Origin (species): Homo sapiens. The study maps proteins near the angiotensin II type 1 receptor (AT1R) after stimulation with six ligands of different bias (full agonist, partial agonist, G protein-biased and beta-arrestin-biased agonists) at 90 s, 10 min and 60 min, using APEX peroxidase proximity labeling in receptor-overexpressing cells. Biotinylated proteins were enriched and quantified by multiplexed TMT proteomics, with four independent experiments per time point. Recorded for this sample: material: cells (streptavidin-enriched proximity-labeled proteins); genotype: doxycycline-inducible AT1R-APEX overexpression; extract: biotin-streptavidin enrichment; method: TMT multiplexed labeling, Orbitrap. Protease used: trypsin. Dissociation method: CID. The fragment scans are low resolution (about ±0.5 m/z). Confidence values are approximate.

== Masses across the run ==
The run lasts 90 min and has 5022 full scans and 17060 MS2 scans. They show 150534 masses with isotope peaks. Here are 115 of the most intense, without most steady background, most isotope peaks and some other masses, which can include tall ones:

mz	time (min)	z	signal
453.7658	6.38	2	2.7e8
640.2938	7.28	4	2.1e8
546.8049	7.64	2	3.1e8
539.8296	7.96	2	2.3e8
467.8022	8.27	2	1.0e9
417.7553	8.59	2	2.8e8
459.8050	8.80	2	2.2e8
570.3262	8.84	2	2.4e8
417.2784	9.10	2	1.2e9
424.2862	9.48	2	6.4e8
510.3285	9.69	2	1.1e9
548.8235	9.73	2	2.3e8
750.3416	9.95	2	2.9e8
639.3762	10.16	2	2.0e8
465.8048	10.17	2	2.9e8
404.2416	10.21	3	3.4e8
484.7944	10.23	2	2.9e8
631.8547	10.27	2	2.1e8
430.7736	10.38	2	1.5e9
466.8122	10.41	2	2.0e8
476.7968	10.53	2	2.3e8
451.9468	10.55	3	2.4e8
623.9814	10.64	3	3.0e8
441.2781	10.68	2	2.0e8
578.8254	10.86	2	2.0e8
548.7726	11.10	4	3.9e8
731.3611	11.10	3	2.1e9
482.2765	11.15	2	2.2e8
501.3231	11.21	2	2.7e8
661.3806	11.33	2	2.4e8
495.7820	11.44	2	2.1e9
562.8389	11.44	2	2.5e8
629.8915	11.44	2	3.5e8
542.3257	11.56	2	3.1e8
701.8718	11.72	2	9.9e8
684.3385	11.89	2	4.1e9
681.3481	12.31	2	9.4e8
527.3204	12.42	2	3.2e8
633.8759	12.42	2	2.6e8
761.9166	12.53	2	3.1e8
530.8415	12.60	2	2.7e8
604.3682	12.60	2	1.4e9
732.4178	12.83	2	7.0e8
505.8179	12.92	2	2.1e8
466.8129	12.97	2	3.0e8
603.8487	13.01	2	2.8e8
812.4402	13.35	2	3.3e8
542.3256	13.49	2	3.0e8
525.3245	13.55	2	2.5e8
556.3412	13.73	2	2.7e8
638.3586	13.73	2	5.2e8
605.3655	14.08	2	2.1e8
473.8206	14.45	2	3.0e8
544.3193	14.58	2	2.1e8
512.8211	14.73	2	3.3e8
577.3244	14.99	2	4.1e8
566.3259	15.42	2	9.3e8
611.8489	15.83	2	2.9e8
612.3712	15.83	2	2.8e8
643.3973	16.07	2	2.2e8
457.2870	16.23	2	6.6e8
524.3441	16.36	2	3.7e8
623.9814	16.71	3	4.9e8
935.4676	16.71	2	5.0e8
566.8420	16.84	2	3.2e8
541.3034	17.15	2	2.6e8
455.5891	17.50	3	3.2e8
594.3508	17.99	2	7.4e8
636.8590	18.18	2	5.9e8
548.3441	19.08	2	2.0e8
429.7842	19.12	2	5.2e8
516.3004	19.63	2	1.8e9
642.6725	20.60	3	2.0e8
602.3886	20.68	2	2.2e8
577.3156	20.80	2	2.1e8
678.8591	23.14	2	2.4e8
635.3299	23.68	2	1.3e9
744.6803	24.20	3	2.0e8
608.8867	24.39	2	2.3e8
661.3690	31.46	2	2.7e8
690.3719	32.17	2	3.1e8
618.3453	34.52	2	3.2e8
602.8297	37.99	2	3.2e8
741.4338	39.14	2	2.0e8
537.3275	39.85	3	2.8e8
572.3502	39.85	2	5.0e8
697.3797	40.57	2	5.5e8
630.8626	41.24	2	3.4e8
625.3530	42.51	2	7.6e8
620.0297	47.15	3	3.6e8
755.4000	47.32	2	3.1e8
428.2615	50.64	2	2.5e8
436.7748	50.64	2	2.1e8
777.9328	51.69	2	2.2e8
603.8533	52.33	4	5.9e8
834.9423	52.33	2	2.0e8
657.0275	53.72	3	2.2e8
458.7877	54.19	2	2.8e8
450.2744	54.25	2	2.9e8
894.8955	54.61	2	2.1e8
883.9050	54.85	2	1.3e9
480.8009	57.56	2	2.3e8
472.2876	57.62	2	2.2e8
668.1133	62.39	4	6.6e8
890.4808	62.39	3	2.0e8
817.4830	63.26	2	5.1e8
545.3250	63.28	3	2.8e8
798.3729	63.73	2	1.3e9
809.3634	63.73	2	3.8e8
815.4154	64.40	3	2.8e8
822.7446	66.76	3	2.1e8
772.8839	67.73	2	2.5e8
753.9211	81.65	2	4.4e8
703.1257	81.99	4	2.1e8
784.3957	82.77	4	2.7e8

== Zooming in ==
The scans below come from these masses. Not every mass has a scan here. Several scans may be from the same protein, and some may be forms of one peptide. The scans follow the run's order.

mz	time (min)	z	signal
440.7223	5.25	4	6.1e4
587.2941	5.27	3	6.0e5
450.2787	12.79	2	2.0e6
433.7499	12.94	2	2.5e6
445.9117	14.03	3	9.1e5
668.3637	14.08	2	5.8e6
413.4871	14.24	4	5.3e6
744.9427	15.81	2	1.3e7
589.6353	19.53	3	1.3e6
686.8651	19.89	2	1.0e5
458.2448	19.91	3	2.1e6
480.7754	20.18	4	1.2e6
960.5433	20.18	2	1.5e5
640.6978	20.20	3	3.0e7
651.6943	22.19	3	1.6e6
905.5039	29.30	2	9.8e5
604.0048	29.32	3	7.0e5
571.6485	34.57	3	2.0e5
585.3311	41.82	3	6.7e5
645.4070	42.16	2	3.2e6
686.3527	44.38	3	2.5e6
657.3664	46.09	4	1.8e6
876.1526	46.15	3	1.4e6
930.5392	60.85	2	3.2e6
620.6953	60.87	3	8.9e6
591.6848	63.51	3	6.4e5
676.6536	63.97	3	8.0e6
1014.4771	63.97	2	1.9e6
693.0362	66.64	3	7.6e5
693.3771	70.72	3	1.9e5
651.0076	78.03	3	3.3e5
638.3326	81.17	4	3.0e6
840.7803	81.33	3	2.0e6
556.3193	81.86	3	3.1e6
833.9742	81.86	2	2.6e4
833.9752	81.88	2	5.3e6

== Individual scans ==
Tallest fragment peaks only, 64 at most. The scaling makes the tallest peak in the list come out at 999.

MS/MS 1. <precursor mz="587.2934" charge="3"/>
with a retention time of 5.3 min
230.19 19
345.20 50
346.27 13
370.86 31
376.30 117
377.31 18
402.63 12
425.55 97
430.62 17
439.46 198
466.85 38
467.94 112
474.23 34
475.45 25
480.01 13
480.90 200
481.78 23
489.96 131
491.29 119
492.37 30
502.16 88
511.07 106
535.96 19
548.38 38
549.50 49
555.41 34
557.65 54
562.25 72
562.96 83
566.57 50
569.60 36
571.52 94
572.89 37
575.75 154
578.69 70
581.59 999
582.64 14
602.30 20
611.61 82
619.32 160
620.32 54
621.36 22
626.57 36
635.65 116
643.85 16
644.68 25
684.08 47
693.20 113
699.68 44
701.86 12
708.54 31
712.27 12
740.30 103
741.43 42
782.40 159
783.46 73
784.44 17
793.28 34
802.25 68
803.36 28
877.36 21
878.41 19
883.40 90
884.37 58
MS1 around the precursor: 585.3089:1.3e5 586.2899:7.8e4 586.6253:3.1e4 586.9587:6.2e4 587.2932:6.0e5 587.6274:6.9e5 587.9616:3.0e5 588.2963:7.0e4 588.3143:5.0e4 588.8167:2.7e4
Fragment matches:
y1: 376.30
y2: 491.29
y3: 619.32
y4: 782.40
y5: 883.40
y6²⁺: 511.07
y7²⁺: 575.75
y9²⁺: 708.54
b1: 345.20
b4: 740.30
b5: 877.36
b5²⁺: 439.46
b6²⁺: 489.96
b7²⁺: 571.52
b9²⁺: 693.20
y3-NH3: 602.30
b6-H2O²⁺: 480.90
precursor-H2O³⁺: 581.59
y1 iso1: 377.31
y2 iso1: 492.37
y3 iso1: 620.32
b4 iso1: 741.43
y4 iso1: 783.46
y5 iso1: 884.37
Top hit: (+229.16)-DEHEHTYQDK(+229.16) (high)

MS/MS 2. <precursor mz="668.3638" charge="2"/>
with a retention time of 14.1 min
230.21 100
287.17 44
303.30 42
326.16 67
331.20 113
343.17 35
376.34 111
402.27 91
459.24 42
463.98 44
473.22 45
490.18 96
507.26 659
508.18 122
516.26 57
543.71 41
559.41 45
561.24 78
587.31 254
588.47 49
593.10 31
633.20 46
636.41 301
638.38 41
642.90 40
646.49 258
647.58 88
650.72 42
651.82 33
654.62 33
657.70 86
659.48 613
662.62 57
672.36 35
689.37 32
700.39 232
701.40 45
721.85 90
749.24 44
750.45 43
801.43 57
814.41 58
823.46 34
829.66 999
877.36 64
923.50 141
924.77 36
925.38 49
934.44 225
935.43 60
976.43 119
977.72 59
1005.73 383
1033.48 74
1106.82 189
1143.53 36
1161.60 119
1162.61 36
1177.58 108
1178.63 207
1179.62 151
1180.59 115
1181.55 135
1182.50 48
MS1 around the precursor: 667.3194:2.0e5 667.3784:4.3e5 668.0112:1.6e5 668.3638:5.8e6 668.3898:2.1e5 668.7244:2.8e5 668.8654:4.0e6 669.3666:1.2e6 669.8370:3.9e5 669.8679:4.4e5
Fragment matches:
y4: 507.26
y5: 636.41
y8: 877.36
y9: 934.44
y10: 1005.73
b1: 331.20
b2: 402.27
b3: 459.24
b4: 516.26
b5: 587.31
b6: 700.39
b8: 976.43
b9: 1033.48
b10: 1161.60
y3-NH3: 343.17
y4-NH3: 490.18
b10-H2O: 1143.53
a5: 559.41
a7: 801.43
precursor-H2O²⁺: 659.48
y4 iso1: 508.18
b5 iso1: 588.47
b6 iso1: 701.40
y9 iso1: 935.43
b10 iso1: 1162.61
Top hit: (+229.16)-TAGGAIEFGQR (high)

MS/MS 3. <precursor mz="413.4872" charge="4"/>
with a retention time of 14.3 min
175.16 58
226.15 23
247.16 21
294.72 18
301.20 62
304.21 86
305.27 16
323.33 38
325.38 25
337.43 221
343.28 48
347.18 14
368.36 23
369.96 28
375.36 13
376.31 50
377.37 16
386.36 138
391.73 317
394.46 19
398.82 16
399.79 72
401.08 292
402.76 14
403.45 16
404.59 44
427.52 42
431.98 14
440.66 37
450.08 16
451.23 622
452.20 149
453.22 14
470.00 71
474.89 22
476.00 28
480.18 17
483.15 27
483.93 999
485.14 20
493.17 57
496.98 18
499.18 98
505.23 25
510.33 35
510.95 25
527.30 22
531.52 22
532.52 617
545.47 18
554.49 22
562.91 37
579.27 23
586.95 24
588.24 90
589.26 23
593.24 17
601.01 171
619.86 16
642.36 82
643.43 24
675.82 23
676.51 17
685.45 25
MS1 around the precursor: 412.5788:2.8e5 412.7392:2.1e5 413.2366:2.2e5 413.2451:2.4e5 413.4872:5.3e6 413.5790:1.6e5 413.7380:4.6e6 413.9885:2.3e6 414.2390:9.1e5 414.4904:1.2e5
Fragment matches:
y1: 175.16
y2: 304.21
y3: 451.23
y4: 588.24
y5: 685.45
y8²⁺: 505.23
y8³⁺: 337.43
y9²⁺: 562.91
y11²⁺: 675.82
b1: 301.20
b3: 527.30
b4: 642.36
b7²⁺: 483.93
b8²⁺: 532.52
b9²⁺: 601.01
b9³⁺: 401.08
a2: 386.36
y3 iso1: 452.20
y4 iso1: 589.26
b4 iso1: 643.43
Top hit: (+229.16)-ALIDRPAPHFER (high)

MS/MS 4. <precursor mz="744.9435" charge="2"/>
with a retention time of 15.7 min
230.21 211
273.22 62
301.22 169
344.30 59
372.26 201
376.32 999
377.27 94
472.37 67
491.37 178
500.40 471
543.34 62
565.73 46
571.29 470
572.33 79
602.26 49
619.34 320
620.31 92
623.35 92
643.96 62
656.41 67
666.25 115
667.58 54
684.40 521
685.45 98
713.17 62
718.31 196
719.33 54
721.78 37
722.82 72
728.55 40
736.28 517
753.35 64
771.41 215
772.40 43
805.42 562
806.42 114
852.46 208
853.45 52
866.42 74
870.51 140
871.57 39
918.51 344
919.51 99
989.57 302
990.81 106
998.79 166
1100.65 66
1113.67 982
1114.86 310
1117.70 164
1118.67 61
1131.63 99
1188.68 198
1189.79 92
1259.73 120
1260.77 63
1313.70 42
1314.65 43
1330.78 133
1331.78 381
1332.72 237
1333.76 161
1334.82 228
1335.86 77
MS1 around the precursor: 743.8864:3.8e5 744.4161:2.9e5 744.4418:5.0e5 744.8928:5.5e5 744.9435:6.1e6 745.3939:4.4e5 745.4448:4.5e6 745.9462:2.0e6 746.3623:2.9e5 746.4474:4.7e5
Fragment matches:
y1: 376.32
y2: 491.37
y3: 619.34
y4: 718.31
y5: 805.42
y6: 918.51
y7: 989.57
y8: 1117.70
y9: 1188.68
b1: 301.22
b2: 372.26
b3: 500.40
b4: 571.29
b5: 684.40
b6: 771.41
b7: 870.51
b9: 1113.67
y3-NH3: 602.26
y8-NH3: 1100.65
b6-H2O: 753.35
b7-H2O: 852.46
a1: 273.22
a2: 344.30
a3: 472.37
a4: 543.34
a5: 656.41
precursor-H2O²⁺: 736.28
y1 iso1: 377.27
b4 iso1: 572.33
y3 iso1: 620.31
b5 iso1: 685.45
y4 iso1: 719.33
b6 iso1: 772.40
y5 iso1: 806.42
b7 iso1: 871.57
y6 iso1: 919.51
b9 iso1: 1114.86
y8 iso1: 1118.67
y9 iso1: 1189.79
Top hit: (+229.16)-AAQALSVQDK(+229.16) (high)

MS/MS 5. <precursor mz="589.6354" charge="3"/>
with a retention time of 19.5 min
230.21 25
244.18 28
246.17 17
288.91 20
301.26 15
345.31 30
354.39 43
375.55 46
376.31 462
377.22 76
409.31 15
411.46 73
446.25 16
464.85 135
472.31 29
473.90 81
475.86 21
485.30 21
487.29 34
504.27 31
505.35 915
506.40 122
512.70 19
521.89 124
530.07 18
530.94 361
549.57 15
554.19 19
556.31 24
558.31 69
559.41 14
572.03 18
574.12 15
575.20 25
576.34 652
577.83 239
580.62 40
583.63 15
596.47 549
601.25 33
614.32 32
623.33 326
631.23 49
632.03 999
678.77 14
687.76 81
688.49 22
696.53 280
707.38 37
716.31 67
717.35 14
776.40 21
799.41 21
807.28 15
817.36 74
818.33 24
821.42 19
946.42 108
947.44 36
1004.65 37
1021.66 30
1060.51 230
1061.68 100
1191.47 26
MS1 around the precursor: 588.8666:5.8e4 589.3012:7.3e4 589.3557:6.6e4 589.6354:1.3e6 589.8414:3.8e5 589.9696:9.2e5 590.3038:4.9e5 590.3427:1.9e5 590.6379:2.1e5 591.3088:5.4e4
Fragment matches:
y1: 376.31
y2: 505.35
y3: 576.34
y4: 707.38
y5: 821.42
y5²⁺: 411.46
y6²⁺: 475.86
b2: 472.31
b3: 601.25
b4: 716.31
b5: 817.36
b6: 946.42
b6²⁺: 473.90
b7: 1060.51
b7²⁺: 530.94
b8: 1191.47
b8²⁺: 596.47
b9²⁺: 632.03
b10²⁺: 696.53
y2-H2O: 487.29
y3-H2O: 558.31
b5-H2O: 799.41
b6-H2O²⁺: 464.85
b7-H2O²⁺: 521.89
b10-H2O²⁺ or b10-NH3²⁺: 687.76
y1 iso1: 377.22
y2 iso1: 506.40
y3-H2O iso1: 559.41
b4 iso1: 717.35
b5 iso1: 818.33
b6 iso1: 947.44
b7 iso1: 1061.68
Top hit: (+229.16)-IEEDTENMAEK(+229.16) (high)

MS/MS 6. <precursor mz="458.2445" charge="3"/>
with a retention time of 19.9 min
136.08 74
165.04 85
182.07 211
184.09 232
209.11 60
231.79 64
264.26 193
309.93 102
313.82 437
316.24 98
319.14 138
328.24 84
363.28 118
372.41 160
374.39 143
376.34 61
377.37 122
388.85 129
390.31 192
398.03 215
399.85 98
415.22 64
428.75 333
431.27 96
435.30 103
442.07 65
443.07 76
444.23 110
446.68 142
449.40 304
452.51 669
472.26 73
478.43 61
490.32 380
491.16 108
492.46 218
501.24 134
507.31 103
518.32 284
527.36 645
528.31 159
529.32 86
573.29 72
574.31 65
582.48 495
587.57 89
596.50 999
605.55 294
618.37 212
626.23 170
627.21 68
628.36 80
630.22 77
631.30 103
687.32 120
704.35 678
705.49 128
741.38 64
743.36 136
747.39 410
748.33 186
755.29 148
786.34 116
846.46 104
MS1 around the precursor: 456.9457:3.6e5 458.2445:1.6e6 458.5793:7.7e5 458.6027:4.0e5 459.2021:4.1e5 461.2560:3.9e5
Fragment matches:
y1: 182.07
y2: 319.14
y3: 390.31
y4: 527.36
y4²⁺: 264.26
y5: 626.23
y5²⁺: 313.82
y6: 755.29
y7²⁺: 442.07
b2: 490.32
b3: 618.37
b4: 747.39
b4²⁺: 374.39
b5: 846.46
b6²⁺: 492.46
b8²⁺: 596.50
b2-H2O: 472.26
precursor-H2O³⁺: 452.51
Y immonium: 136.08
b2 iso1: 491.16
y4 iso1: 528.31
y5 iso1: 627.21
b4 iso1: 748.33
Top hit: (+229.16)-FIQEVHAHY (high)

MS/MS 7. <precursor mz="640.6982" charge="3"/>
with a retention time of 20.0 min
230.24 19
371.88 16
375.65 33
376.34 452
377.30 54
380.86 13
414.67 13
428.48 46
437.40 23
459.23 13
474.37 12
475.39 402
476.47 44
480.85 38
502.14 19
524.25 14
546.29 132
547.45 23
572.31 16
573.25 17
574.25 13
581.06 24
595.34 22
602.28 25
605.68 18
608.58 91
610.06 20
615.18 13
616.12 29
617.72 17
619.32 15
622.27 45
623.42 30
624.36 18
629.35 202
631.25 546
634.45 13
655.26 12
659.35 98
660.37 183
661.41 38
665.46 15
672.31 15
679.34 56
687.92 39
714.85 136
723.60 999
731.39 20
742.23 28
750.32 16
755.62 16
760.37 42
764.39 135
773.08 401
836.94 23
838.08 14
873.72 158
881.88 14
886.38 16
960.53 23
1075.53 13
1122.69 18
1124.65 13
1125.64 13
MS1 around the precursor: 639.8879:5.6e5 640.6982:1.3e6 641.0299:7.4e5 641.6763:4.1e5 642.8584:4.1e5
Fragment matches:
y1: 376.34
y2: 475.39
y3: 546.29
y4: 660.37
y9²⁺: 581.06
b4: 659.35
b5: 760.37
b6: 873.72
b9²⁺: 595.34
b11²⁺: 687.92
b12²⁺: 723.60
b13²⁺: 773.08
y10²⁺ or b10²⁺: 631.25
b12-H2O²⁺ or b12-NH3²⁺: 714.85
b13-H2O²⁺ or b13-NH3²⁺: 764.39
y1 iso1: 377.30
y2 iso1: 476.47
y3 iso1: 547.45
y4 iso1: 661.41
Top hit: (+229.16)-TQTVTISDNANAVK(+229.16) (high)

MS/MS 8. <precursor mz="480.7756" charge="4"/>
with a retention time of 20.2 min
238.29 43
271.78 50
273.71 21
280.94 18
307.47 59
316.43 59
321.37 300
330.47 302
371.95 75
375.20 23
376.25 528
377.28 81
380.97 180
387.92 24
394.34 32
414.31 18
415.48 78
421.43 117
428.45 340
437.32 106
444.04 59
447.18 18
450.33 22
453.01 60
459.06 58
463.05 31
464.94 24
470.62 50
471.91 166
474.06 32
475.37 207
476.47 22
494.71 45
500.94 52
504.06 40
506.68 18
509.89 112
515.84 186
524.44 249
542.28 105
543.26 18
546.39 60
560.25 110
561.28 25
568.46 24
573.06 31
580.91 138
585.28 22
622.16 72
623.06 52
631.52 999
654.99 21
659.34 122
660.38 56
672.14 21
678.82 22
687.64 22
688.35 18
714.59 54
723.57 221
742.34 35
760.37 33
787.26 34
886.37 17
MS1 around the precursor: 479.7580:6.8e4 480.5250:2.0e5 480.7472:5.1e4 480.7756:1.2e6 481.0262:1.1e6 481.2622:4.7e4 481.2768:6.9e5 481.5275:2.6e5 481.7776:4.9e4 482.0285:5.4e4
The same neutral mass as scan 7, at another charge and at about the same time. The peaks in common include scan 7's b4, b5, b12²⁺, y1, y2, y3 and y9²⁺.
Fragment matches:
y1: 376.25
y2: 475.37
y3: 546.39
y8²⁺: 524.44
y9²⁺: 580.91
y10²⁺: 631.52
b3: 560.25
b4: 659.34
b5: 760.37
b5²⁺: 380.97
b6²⁺: 437.32
b12²⁺: 723.57
b3-H2O: 542.28
b4²⁺ or y4²⁺: 330.47
b7-H2O²⁺ or y7-H2O²⁺: 471.91
y1 iso1: 377.28
y2 iso1: 476.47
b3 iso1: 561.28
Top hit: (+229.16)-TQTVTISDNANAVK(+229.16) (high)

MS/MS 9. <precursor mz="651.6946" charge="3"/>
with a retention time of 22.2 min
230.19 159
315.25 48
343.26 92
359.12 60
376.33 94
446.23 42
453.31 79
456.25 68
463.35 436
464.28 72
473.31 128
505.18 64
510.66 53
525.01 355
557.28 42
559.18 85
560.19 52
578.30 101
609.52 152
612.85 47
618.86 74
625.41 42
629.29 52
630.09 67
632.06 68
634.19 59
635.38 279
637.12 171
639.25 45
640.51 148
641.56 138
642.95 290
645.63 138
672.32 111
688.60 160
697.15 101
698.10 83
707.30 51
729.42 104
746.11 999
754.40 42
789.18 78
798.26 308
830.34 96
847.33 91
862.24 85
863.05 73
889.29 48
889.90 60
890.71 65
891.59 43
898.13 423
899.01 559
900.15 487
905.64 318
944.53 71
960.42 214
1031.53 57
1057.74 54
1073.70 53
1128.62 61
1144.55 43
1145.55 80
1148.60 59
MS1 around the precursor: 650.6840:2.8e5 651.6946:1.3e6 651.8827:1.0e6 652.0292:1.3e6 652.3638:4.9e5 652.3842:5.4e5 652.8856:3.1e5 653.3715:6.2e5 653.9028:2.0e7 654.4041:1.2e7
Fragment matches:
y1: 376.33
y2: 463.35
y3: 578.30
y4: 707.30
y6: 905.64
y6²⁺: 453.31
y8²⁺: 612.85
y11²⁺: 754.40
y12²⁺: 798.26
b2: 446.23
b4: 672.32
b5: 729.42
b7²⁺: 525.01
b8: 1145.55
b10²⁺: 688.60
b11²⁺: 746.11
b8-NH3: 1128.62
precursor-H2O³⁺: 645.63
y2 iso1: 464.28
Top hit: (+229.16)-ESLIGYRPTEDSK(+229.16) (high)

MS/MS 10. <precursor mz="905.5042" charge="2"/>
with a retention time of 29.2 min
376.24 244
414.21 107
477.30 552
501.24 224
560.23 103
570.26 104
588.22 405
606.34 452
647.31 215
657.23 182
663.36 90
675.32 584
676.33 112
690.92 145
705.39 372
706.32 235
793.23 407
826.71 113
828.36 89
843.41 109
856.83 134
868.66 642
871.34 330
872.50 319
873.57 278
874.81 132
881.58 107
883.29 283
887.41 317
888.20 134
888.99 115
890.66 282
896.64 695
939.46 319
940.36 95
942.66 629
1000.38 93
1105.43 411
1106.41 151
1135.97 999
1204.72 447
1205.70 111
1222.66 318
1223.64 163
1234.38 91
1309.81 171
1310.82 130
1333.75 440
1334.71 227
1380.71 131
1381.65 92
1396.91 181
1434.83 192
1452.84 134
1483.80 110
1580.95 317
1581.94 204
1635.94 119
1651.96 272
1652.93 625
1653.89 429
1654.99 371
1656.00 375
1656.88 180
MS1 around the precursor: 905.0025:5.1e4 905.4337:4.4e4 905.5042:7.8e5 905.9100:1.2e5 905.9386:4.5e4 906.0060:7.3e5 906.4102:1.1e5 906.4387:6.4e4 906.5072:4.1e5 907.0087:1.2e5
Fragment matches:
y1: 376.24
y2: 477.30
y3: 606.34
y4: 705.39
y5: 868.66
y6: 939.46
y8: 1135.97
y9: 1222.66
y10: 1309.81
y11: 1396.91
y12: 1483.80
b2: 414.21
b3: 501.24
b4: 588.22
b5: 675.32
b7: 871.34
b8: 942.66
b9: 1105.43
b10: 1204.72
b11: 1333.75
b12: 1434.83
b4-H2O: 570.26
b5-H2O: 657.23
a4: 560.23
a5: 647.31
a7: 843.41
precursor-H2O²⁺: 896.64
b5 iso1: 676.33
y6 iso1: 940.36
b9 iso1: 1106.41
b10 iso1: 1205.70
y9 iso1: 1223.64
y10 iso1: 1310.82
b11 iso1: 1334.71
Top hit: (+229.16)-PSSSSPVAYVETK(+229.16) (high)

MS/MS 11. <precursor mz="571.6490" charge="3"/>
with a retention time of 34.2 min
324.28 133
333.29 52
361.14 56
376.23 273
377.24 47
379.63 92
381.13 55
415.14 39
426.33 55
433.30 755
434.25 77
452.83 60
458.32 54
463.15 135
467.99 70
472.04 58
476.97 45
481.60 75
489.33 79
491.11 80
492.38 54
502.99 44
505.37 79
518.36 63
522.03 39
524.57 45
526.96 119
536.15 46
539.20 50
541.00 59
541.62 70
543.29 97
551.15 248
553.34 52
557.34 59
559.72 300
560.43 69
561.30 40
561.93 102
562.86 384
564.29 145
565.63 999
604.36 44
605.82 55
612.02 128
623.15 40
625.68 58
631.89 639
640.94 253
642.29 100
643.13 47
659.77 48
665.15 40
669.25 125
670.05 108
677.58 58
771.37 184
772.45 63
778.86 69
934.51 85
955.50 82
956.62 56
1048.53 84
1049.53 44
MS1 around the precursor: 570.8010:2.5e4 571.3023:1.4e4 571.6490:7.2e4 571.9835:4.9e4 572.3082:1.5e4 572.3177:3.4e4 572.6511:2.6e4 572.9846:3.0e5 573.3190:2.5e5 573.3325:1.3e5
Fragment matches:
y1: 376.23
y2: 433.30
y3: 564.29
b3: 543.29
b4: 642.29
b5: 771.37
b6: 934.51
b7: 1048.53
b9²⁺: 640.94
b9-H2O²⁺: 631.89
precursor-H2O³⁺: 565.63
y2 iso1: 434.25
b4 iso1: 643.13
b5 iso1: 772.45
b7 iso1: 1049.53
Top hit: (+229.16)-EIAVEYNTMGK(+229.16) (high)

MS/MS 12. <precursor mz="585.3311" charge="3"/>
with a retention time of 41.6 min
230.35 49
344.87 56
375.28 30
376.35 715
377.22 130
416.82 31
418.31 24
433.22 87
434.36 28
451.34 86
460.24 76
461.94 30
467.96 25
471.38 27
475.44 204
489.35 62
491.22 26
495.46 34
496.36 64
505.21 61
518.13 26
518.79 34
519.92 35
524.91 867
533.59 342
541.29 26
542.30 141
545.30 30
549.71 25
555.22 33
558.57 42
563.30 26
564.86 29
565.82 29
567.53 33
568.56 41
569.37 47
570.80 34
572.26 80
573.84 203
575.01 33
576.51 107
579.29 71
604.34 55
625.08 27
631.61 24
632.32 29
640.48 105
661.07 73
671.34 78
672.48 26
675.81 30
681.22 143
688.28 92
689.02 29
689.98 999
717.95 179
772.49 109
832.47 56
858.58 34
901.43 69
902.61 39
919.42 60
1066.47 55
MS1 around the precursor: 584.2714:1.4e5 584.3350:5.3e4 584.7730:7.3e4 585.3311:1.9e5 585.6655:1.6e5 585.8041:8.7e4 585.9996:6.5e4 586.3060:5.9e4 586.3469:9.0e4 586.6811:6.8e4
Fragment matches:
y1: 376.35
y2: 475.44
y4: 688.28
y6²⁺: 461.94
b3: 545.30
b4: 632.32
b6: 832.47
b7: 919.42
b8: 1066.47
b8²⁺: 533.59
b10²⁺: 640.48
b11²⁺: 689.98
b7-H2O²⁺: 451.34
b8-H2O²⁺: 524.91
b11-H2O²⁺: 681.22
y1 iso1: 377.22
Top hit: (+229.16)-DVTSAESFVNVK(+229.16) (high)

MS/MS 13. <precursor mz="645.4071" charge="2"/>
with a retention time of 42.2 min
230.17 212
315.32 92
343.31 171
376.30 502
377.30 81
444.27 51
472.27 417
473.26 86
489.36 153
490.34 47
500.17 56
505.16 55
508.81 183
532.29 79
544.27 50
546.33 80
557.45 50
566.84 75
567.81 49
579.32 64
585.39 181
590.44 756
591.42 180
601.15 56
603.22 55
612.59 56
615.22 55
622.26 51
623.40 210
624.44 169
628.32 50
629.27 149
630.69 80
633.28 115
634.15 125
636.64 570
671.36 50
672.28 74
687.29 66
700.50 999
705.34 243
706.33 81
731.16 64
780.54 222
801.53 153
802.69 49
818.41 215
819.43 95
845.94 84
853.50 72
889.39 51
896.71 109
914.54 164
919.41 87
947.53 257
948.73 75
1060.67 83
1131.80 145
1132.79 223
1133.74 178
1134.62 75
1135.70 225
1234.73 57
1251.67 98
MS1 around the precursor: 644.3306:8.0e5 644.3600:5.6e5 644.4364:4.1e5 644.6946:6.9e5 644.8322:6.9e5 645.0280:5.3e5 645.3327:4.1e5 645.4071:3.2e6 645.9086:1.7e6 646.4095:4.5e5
Fragment matches:
y1: 376.30
y2: 489.36
y3: 590.44
y4: 705.34
y5: 818.41
y6: 947.53
b1: 343.31
b2: 472.27
b3: 585.39
b4: 700.50
b6: 914.54
a1: 315.32
a2: 444.27
a3: 557.45
b5 or y5-NH3: 801.53
precursor-H2O²⁺: 636.64
y1 iso1: 377.30
b2 iso1: 473.26
y2 iso1: 490.34
y3 iso1: 591.42
y4 iso1: 706.33
y5 iso1: 819.43
y6 iso1: 948.73
Top hit: (+229.16)-LELDTIK(+229.16) (low); or (+229.16)-LEIDTIK(+229.16) (very low)
Mass alone cannot separate the I and L versions.

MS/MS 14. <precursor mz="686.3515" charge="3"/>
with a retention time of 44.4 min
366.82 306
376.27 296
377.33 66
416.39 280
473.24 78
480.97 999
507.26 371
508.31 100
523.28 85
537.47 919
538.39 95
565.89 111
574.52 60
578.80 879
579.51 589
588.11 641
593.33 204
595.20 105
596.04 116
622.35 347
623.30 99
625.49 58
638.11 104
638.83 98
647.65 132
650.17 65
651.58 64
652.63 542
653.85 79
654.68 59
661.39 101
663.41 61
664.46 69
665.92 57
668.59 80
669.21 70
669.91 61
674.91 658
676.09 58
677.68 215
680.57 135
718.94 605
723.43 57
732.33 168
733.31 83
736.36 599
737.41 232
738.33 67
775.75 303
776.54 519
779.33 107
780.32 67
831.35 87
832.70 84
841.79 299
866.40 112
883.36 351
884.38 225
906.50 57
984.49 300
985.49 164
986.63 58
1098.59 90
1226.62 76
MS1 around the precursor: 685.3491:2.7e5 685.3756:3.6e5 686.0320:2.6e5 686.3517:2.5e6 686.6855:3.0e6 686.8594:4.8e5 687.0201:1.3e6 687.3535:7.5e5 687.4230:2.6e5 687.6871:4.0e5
Fragment matches:
y1: 376.27
y2: 507.26
y3: 622.35
y4: 736.36
y5: 883.36
y6: 984.49
y8: 1226.62
y9²⁺: 663.41
b3: 595.20
b4: 732.33
b4²⁺: 366.82
b5: 831.35
b5²⁺: 416.39
b6²⁺: 480.97
b7²⁺: 537.47
b8²⁺: 588.11
b9²⁺: 661.39
b11²⁺: 775.75
b12²⁺: 841.79
y5-NH3: 866.40
b8-H2O²⁺: 578.80
precursor-H2O³⁺: 680.57
y1 iso1: 377.33
y2 iso1: 508.31
y3 iso1: 623.30
b4 iso1: 733.31
y4 iso1: 737.41
y5 iso1: 884.38
y6 iso1: 985.49
Top hit: (+229.16)-SYDHVELTFNDMK(+229.16) (high)

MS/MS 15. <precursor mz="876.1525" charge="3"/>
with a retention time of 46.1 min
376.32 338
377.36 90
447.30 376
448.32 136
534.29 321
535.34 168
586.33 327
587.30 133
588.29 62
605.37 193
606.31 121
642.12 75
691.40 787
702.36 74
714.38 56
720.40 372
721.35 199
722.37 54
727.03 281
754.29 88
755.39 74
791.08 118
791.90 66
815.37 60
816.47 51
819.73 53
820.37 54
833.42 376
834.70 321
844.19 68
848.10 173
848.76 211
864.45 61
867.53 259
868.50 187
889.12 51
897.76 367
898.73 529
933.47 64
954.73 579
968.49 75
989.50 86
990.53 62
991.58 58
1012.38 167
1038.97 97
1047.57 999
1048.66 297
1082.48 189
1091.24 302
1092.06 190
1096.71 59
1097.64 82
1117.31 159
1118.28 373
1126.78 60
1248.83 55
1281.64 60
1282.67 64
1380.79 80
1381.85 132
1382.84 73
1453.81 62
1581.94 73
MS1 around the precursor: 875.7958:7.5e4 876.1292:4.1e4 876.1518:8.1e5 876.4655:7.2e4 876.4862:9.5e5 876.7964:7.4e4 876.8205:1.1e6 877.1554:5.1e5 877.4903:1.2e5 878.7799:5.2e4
Fragment matches:
y1: 376.32
y2: 447.30
y3: 534.29
y4: 605.37
y5: 720.40
y6: 833.42
y8: 989.50
b4: 586.33
b6: 754.29
b7: 867.53
b8: 968.49
b9: 1096.71
b11: 1281.64
b12: 1380.79
b14²⁺: 791.08
b15²⁺: 819.73
b16²⁺: 848.10
b17²⁺: 897.76
y5-H2O: 702.36
b22-H2O²⁺: 1117.31
y1 iso1: 377.36
y2 iso1: 448.32
b4 iso1: 587.30
y5 iso1: 721.35
y8 iso1: 990.53
Top hit: (+229.16)-PTSAPAITQGQVAEGGVLDASAK(+229.16) (high)

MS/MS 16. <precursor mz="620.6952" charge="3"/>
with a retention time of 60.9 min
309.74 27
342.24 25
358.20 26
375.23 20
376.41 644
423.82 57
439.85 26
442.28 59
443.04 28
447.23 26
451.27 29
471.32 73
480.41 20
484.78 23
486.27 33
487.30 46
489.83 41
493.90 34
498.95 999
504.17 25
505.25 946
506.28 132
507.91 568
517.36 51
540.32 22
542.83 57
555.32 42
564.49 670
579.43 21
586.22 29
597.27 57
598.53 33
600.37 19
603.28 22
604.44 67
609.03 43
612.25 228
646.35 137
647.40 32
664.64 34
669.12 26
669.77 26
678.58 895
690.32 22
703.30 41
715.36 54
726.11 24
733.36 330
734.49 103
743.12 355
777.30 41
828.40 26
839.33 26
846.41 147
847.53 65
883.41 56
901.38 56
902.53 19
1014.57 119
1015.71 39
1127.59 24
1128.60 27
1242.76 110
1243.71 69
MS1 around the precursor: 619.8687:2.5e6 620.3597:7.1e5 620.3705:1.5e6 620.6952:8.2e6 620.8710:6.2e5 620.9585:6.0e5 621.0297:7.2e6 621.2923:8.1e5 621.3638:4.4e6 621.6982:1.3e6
Fragment matches:
y1: 376.41
y2: 505.25
y4: 733.36
y5: 846.41
y8²⁺: 579.43
b3: 517.36
b4: 646.35
b5: 703.30
b7: 901.38
b7²⁺: 451.27
b8: 1014.57
b8²⁺: 507.91
b9: 1127.59
b9²⁺: 564.49
b10: 1242.76
b11²⁺: 678.58
b12²⁺: 743.12
y2-H2O: 487.30
y4-H2O: 715.36
b7-H2O: 883.41
b8-H2O²⁺: 498.95
y2 iso1: 506.28
b4 iso1: 647.40
y4 iso1: 734.49
y5 iso1: 847.53
b7 iso1: 902.53
b8 iso1: 1015.71
b10 iso1: 1243.71
Top hit: (+229.16)-SSLEGPTILDIEK(+229.16) (high)

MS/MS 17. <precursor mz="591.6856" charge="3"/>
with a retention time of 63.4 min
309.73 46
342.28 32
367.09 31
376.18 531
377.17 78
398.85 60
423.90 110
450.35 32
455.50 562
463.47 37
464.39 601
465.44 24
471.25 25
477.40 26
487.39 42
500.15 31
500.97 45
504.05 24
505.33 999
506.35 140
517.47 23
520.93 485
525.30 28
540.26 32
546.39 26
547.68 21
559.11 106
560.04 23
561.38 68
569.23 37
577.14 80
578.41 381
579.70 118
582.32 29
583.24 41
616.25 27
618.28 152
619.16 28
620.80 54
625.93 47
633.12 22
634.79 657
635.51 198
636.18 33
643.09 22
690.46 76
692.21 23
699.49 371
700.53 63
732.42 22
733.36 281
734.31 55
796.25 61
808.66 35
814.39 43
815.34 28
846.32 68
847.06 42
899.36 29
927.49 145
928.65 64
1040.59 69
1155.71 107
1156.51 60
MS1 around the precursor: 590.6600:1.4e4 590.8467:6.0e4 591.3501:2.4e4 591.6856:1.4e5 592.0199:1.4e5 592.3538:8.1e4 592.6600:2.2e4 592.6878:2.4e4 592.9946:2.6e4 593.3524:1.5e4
Relative to scan 16, the neutral mass is about 87.03 Da lighter. Recurring here: that scan's y1, y2, y4, y5 and y8²⁺. Moved by the same mass, divided by the ion's charge: that scan's b4 to 559.11 (b3 here), b5 to 616.25 (b4 here), b7 to 814.39 (b6 here), b8 to 927.49 (b7 here), b8²⁺ to 464.39 (b7²⁺ here).
Fragment matches:
y1: 376.18
y2: 505.33
y3: 618.28
y4: 733.36
y5: 846.32
y5²⁺: 423.90
y8²⁺: 579.70
b3: 559.11
b4: 616.25
b6: 814.39
b7: 927.49
b7²⁺: 464.39
b8: 1040.59
b8²⁺: 520.93
b9: 1155.71
b9²⁺: 578.41
b10²⁺: 634.79
b11²⁺: 699.49
b7-H2O²⁺: 455.50
y1 iso1: 377.17
y2 iso1: 506.35
b3 iso1: 560.04
y3 iso1: 619.16
y4 iso1: 734.31
b6 iso1: 815.34
b7 iso1: 928.65
Top hit: (+229.16)-SLEGPTILDIEK(+229.16) (high)

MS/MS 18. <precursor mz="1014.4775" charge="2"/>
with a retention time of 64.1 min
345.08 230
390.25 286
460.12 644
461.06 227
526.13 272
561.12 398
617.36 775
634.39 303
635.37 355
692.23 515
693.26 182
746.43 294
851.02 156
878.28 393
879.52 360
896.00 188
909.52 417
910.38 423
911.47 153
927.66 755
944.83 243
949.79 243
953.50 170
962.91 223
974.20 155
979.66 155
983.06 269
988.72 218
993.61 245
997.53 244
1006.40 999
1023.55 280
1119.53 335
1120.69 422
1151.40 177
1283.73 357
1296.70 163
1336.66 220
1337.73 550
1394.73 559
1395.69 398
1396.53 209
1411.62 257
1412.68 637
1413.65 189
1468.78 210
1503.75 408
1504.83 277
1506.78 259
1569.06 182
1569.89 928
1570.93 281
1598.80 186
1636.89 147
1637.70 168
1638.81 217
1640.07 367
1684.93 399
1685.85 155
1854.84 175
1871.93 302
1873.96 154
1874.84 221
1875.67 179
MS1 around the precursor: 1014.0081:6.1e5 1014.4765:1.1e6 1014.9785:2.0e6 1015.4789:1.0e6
Fragment matches:
y4: 617.36
y5: 746.43
y6: 909.52
y9: 1336.66
b1: 345.08
b2: 460.12
b3: 561.12
b4: 692.23
b5: 878.28
b6: 1006.40
b7: 1119.53
b9: 1411.62
b2 iso1: 461.06
b4 iso1: 693.26
Top hit: (+229.16)-DDTMWQLYEWQQR (high)

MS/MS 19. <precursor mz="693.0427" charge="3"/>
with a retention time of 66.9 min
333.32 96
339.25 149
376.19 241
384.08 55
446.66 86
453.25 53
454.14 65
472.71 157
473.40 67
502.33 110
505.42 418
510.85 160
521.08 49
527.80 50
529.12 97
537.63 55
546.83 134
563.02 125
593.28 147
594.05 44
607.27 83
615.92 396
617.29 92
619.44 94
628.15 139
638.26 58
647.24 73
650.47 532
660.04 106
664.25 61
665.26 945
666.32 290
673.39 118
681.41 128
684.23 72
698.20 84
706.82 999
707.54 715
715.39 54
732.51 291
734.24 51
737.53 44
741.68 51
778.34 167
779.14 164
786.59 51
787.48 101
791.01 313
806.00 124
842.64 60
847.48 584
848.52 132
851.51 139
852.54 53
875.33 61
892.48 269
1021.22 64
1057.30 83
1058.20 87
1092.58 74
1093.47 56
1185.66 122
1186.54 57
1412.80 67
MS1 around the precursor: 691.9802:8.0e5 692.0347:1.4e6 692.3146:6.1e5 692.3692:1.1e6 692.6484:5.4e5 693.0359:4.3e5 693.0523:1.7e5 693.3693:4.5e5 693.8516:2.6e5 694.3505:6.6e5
Fragment matches:
y1: 376.19
y2: 505.42
y3: 665.26
y3²⁺: 333.32
y4: 778.34
y5: 892.48
y5²⁺: 446.66
y6²⁺: 510.85
y8²⁺: 615.92
y9²⁺: 673.39
b3: 619.44
b4: 732.51
b5: 847.48
b6²⁺: 472.71
b7²⁺: 529.12
b8: 1185.66
b8²⁺: 593.28
b9²⁺: 650.47
b10: 1412.80
b10²⁺: 706.82
y3-H2O: 647.24
b2-H2O: 454.14
b4-NH3: 715.39
b10-H2O²⁺: 698.20
b12-H2O²⁺: 842.64
b12²⁺ or y12-H2O²⁺: 851.51
y3 iso1: 666.32
b5 iso1: 848.52
b8 iso1: 1186.54
Top hit: (+229.16)-QNFIDPLQNLC(+57.02)EK(+229.16) (high)

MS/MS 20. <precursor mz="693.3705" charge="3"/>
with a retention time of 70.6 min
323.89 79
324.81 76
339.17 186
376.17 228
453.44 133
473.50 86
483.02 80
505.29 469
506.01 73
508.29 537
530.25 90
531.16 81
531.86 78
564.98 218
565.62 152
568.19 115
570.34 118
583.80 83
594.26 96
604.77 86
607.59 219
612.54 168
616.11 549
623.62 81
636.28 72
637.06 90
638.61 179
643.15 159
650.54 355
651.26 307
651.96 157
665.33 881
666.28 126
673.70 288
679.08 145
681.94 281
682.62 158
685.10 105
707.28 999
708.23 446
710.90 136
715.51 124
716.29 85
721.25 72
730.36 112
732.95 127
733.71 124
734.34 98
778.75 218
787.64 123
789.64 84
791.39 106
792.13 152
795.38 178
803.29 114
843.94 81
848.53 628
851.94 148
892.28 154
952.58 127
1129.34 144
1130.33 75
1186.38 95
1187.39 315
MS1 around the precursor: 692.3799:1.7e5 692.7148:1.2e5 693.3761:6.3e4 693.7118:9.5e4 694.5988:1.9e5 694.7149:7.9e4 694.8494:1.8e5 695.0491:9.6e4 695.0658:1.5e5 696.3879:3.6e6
Against scan 19, this peptide measures about 0.98 Da heavier. The peaks in common include that scan's b9²⁺, b10²⁺, y1, y2, y3, y5, y8²⁺ and y9²⁺.
Fragment matches:
y1: 376.17
y2: 505.29
y3: 665.33
y5: 892.28
y8²⁺: 616.11
y9²⁺: 673.70
y10²⁺: 730.36
y11²⁺: 803.29
b5: 848.53
b6²⁺: 473.50
b9²⁺: 650.54
b10²⁺: 707.28
b11²⁺: 787.64
b12²⁺ or y12-H2O²⁺: 851.94
y3 iso1: 666.28
Top hit: (+229.16)-QN(+0.98)FIDPLQNLC(+57.02)EK(+229.16) (low); or (+229.16)-Q(+0.98)NFIDPLQNLC(+57.02)EK(+229.16) (low)
Positional isomers that this scan does not fully resolve.

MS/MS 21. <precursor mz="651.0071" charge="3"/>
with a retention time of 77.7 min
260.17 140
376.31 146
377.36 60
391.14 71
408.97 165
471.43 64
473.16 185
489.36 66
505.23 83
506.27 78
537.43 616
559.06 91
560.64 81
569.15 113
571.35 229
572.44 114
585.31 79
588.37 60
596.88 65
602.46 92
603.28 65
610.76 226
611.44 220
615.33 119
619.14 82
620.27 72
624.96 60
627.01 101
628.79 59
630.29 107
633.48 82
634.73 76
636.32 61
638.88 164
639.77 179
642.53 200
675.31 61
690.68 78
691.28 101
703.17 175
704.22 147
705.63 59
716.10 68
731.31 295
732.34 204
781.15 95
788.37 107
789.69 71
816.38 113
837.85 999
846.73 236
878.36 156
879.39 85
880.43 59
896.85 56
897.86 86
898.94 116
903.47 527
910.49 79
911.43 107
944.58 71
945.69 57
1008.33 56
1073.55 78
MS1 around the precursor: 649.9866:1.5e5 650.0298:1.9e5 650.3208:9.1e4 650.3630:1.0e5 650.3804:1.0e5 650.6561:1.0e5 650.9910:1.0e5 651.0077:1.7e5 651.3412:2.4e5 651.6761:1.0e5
Fragment matches:
y2: 260.17
y5: 571.35
y6: 731.31
y7: 878.36
b5: 703.17
b6: 816.38
b7: 944.58
b7²⁺: 473.16
b8: 1073.55
b8²⁺: 537.43
b9²⁺: 610.76
b10²⁺: 691.28
b14²⁺: 903.47
b13-H2O²⁺: 837.85
a5: 675.31
a6: 788.37
y5 iso1: 572.44
y7 iso1: 879.39
Top hit: (+229.16)-IGSSELQEFC(+57.02)PTILQ (fairly high)

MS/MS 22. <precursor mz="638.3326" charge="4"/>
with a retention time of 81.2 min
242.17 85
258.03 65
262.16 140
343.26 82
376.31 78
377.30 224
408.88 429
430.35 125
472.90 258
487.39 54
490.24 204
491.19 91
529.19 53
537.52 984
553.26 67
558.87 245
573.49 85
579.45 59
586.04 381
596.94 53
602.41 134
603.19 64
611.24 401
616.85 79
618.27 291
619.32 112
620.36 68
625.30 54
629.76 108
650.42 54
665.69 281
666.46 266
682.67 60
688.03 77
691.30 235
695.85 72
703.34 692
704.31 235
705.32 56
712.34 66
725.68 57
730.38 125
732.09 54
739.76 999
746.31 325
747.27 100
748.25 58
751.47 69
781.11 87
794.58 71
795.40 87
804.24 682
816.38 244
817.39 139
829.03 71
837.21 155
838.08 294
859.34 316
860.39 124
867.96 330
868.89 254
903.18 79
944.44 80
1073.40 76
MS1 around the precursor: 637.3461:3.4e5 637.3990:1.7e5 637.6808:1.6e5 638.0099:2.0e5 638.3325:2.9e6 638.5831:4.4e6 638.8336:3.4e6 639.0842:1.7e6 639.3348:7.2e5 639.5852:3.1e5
Compared with scan 21, this peptide measures about 599.30 Da heavier. Recurring here: scan 21's b5, b6, b7, b7²⁺ and b10²⁺. Moved by the same mass: that scan's y2 to 859.34 (y7 here).
Fragment matches:
y2: 262.16
y4: 490.24
y5: 618.27
y6: 746.31
y7: 859.34
y7²⁺: 430.35
y10²⁺: 586.04
y11²⁺: 665.69
y13²⁺: 804.24
y14²⁺: 867.96
b1: 343.26
b3: 487.39
b5: 703.34
b6: 816.38
b6²⁺: 408.88
b7: 944.44
b7²⁺: 472.90
b10²⁺: 691.30
y9²⁺ or b8²⁺: 537.52
b11-H2O²⁺ or y12-H2O²⁺: 730.38
y12²⁺ or b11²⁺: 739.76
y4 iso1: 491.19
y5 iso1: 619.32
b5 iso1: 704.31
y6 iso1: 747.27
b6 iso1: 817.39
y7 iso1: 860.39
Top hit: (+229.16)-IGSSELQEFC(+57.02)PTILQQLDSR (high)

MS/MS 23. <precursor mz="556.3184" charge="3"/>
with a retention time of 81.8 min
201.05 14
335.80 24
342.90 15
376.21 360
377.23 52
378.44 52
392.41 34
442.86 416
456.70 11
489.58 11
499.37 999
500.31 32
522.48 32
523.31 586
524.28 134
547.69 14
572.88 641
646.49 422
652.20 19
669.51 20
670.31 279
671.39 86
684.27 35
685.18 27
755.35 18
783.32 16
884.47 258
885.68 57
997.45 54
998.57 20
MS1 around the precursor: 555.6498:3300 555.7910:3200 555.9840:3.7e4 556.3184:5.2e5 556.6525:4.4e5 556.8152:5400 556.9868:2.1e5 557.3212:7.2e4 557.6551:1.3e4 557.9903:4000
Fragment matches:
y1: 376.21
y2: 523.31
y3: 670.31
y3²⁺: 335.80
y4²⁺: 392.41
b4: 684.27
b5: 755.35
b5²⁺: 378.44
b6: 884.47
b6²⁺: 442.86
b7: 997.45
b7²⁺: 499.37
b8²⁺: 572.88
b9²⁺: 646.49
y1 iso1: 377.23
y2 iso1: 524.28
y3 iso1: 671.39
b7 iso1: 998.57
Top hit: (+229.16)-DPEIAELFFK(+229.16) (high)

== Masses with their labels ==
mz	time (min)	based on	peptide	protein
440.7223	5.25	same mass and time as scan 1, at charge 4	(+229.16)-DEHEHTYQDK(+229.16)	TM9SF3
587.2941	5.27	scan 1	(+229.16)-DEHEHTYQDK(+229.16)	TM9SF3
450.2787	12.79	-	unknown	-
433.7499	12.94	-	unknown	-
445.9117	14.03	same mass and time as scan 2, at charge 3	(+229.16)-TAGGAIEFGQR	WBP2
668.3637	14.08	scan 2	(+229.16)-TAGGAIEFGQR	WBP2
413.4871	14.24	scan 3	(+229.16)-ALIDRPAPHFER	EPB41
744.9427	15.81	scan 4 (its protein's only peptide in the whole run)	(+229.16)-AAQALSVQDK(+229.16)	SLC19A1 (rests on one peptide)
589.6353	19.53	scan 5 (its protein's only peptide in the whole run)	(+229.16)-IEEDTENMAEK(+229.16)	VPS37B (rests on one peptide)
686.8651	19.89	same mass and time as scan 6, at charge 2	(+229.16)-FIQEVHAHY	PTPN23
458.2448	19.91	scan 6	(+229.16)-FIQEVHAHY	PTPN23
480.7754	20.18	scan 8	(+229.16)-TQTVTISDNANAVK(+229.16)	EPB41
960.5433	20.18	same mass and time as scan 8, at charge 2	(+229.16)-TQTVTISDNANAVK(+229.16)	EPB41
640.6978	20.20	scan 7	(+229.16)-TQTVTISDNANAVK(+229.16)	EPB41
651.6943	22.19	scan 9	(+229.16)-ESLIGYRPTEDSK(+229.16)	IFNGR1
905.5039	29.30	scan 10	(+229.16)-PSSSSPVAYVETK(+229.16)	USP10
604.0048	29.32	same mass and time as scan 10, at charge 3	(+229.16)-PSSSSPVAYVETK(+229.16)	USP10
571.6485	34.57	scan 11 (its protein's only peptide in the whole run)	(+229.16)-EIAVEYNTMGK(+229.16)	SEMA6A (rests on one peptide)
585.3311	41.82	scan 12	(+229.16)-DVTSAESFVNVK(+229.16)	RAB35
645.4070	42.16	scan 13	(+229.16)-LELDTIK(+229.16) (I or L uncertain)	HSP90B1 (or a close relative)
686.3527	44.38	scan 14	(+229.16)-SYDHVELTFNDMK(+229.16)	WBP2
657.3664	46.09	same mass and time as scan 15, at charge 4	(+229.16)-PTSAPAITQGQVAEGGVLDASAK(+229.16)	EPB41
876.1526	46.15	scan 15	(+229.16)-PTSAPAITQGQVAEGGVLDASAK(+229.16)	EPB41
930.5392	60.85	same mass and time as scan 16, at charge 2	(+229.16)-SSLEGPTILDIEK(+229.16)	CYFIP1
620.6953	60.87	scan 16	(+229.16)-SSLEGPTILDIEK(+229.16)	CYFIP1
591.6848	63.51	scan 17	(+229.16)-SLEGPTILDIEK(+229.16)	CYFIP1
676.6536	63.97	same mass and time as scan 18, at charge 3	(+229.16)-DDTMWQLYEWQQR	PLEKHA5
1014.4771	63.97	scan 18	(+229.16)-DDTMWQLYEWQQR	PLEKHA5
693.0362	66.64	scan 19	(+229.16)-QNFIDPLQNLC(+57.02)EK(+229.16)	SH3GL1
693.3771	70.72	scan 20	(+229.16)-QN(+0.98)FIDPLQNLC(+57.02)EK(+229.16) (site uncertain)	SH3GL1
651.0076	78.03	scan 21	(+229.16)-IGSSELQEFC(+57.02)PTILQ	SLC39A14
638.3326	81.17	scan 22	(+229.16)-IGSSELQEFC(+57.02)PTILQQLDSR	SLC39A14
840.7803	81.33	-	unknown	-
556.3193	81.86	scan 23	(+229.16)-DPEIAELFFK(+229.16)	TAOK1
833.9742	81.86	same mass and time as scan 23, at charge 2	(+229.16)-DPEIAELFFK(+229.16)	TAOK1
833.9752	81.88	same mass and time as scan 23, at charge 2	(+229.16)-DPEIAELFFK(+229.16)	TAOK1

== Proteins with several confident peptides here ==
- Scans 2 and 14: 2 peptides of WW domain-binding protein 2 (WBP2, Q969T9). These scans cover residues 24-36 and 115-125 of its 261 residues.
- Scans 3, 7, 8 and 15: 3 peptides of Protein 4.1 (EPB41, P11171). These scans cover residues 522-533, 558-580 and 734-747 of its 864 residues.
- Scans 16 and 17: 2 peptides of Cytoplasmic FMR1-interacting protein 1 (CYFIP1, Q7L576). These scans cover residues 582-594 of its 1253 residues.
- Scans 21 and 22: 2 peptides of Metal cation symporter ZIP14 (SLC39A14, Q15043). These scans cover residues 109-128 of its 492 residues.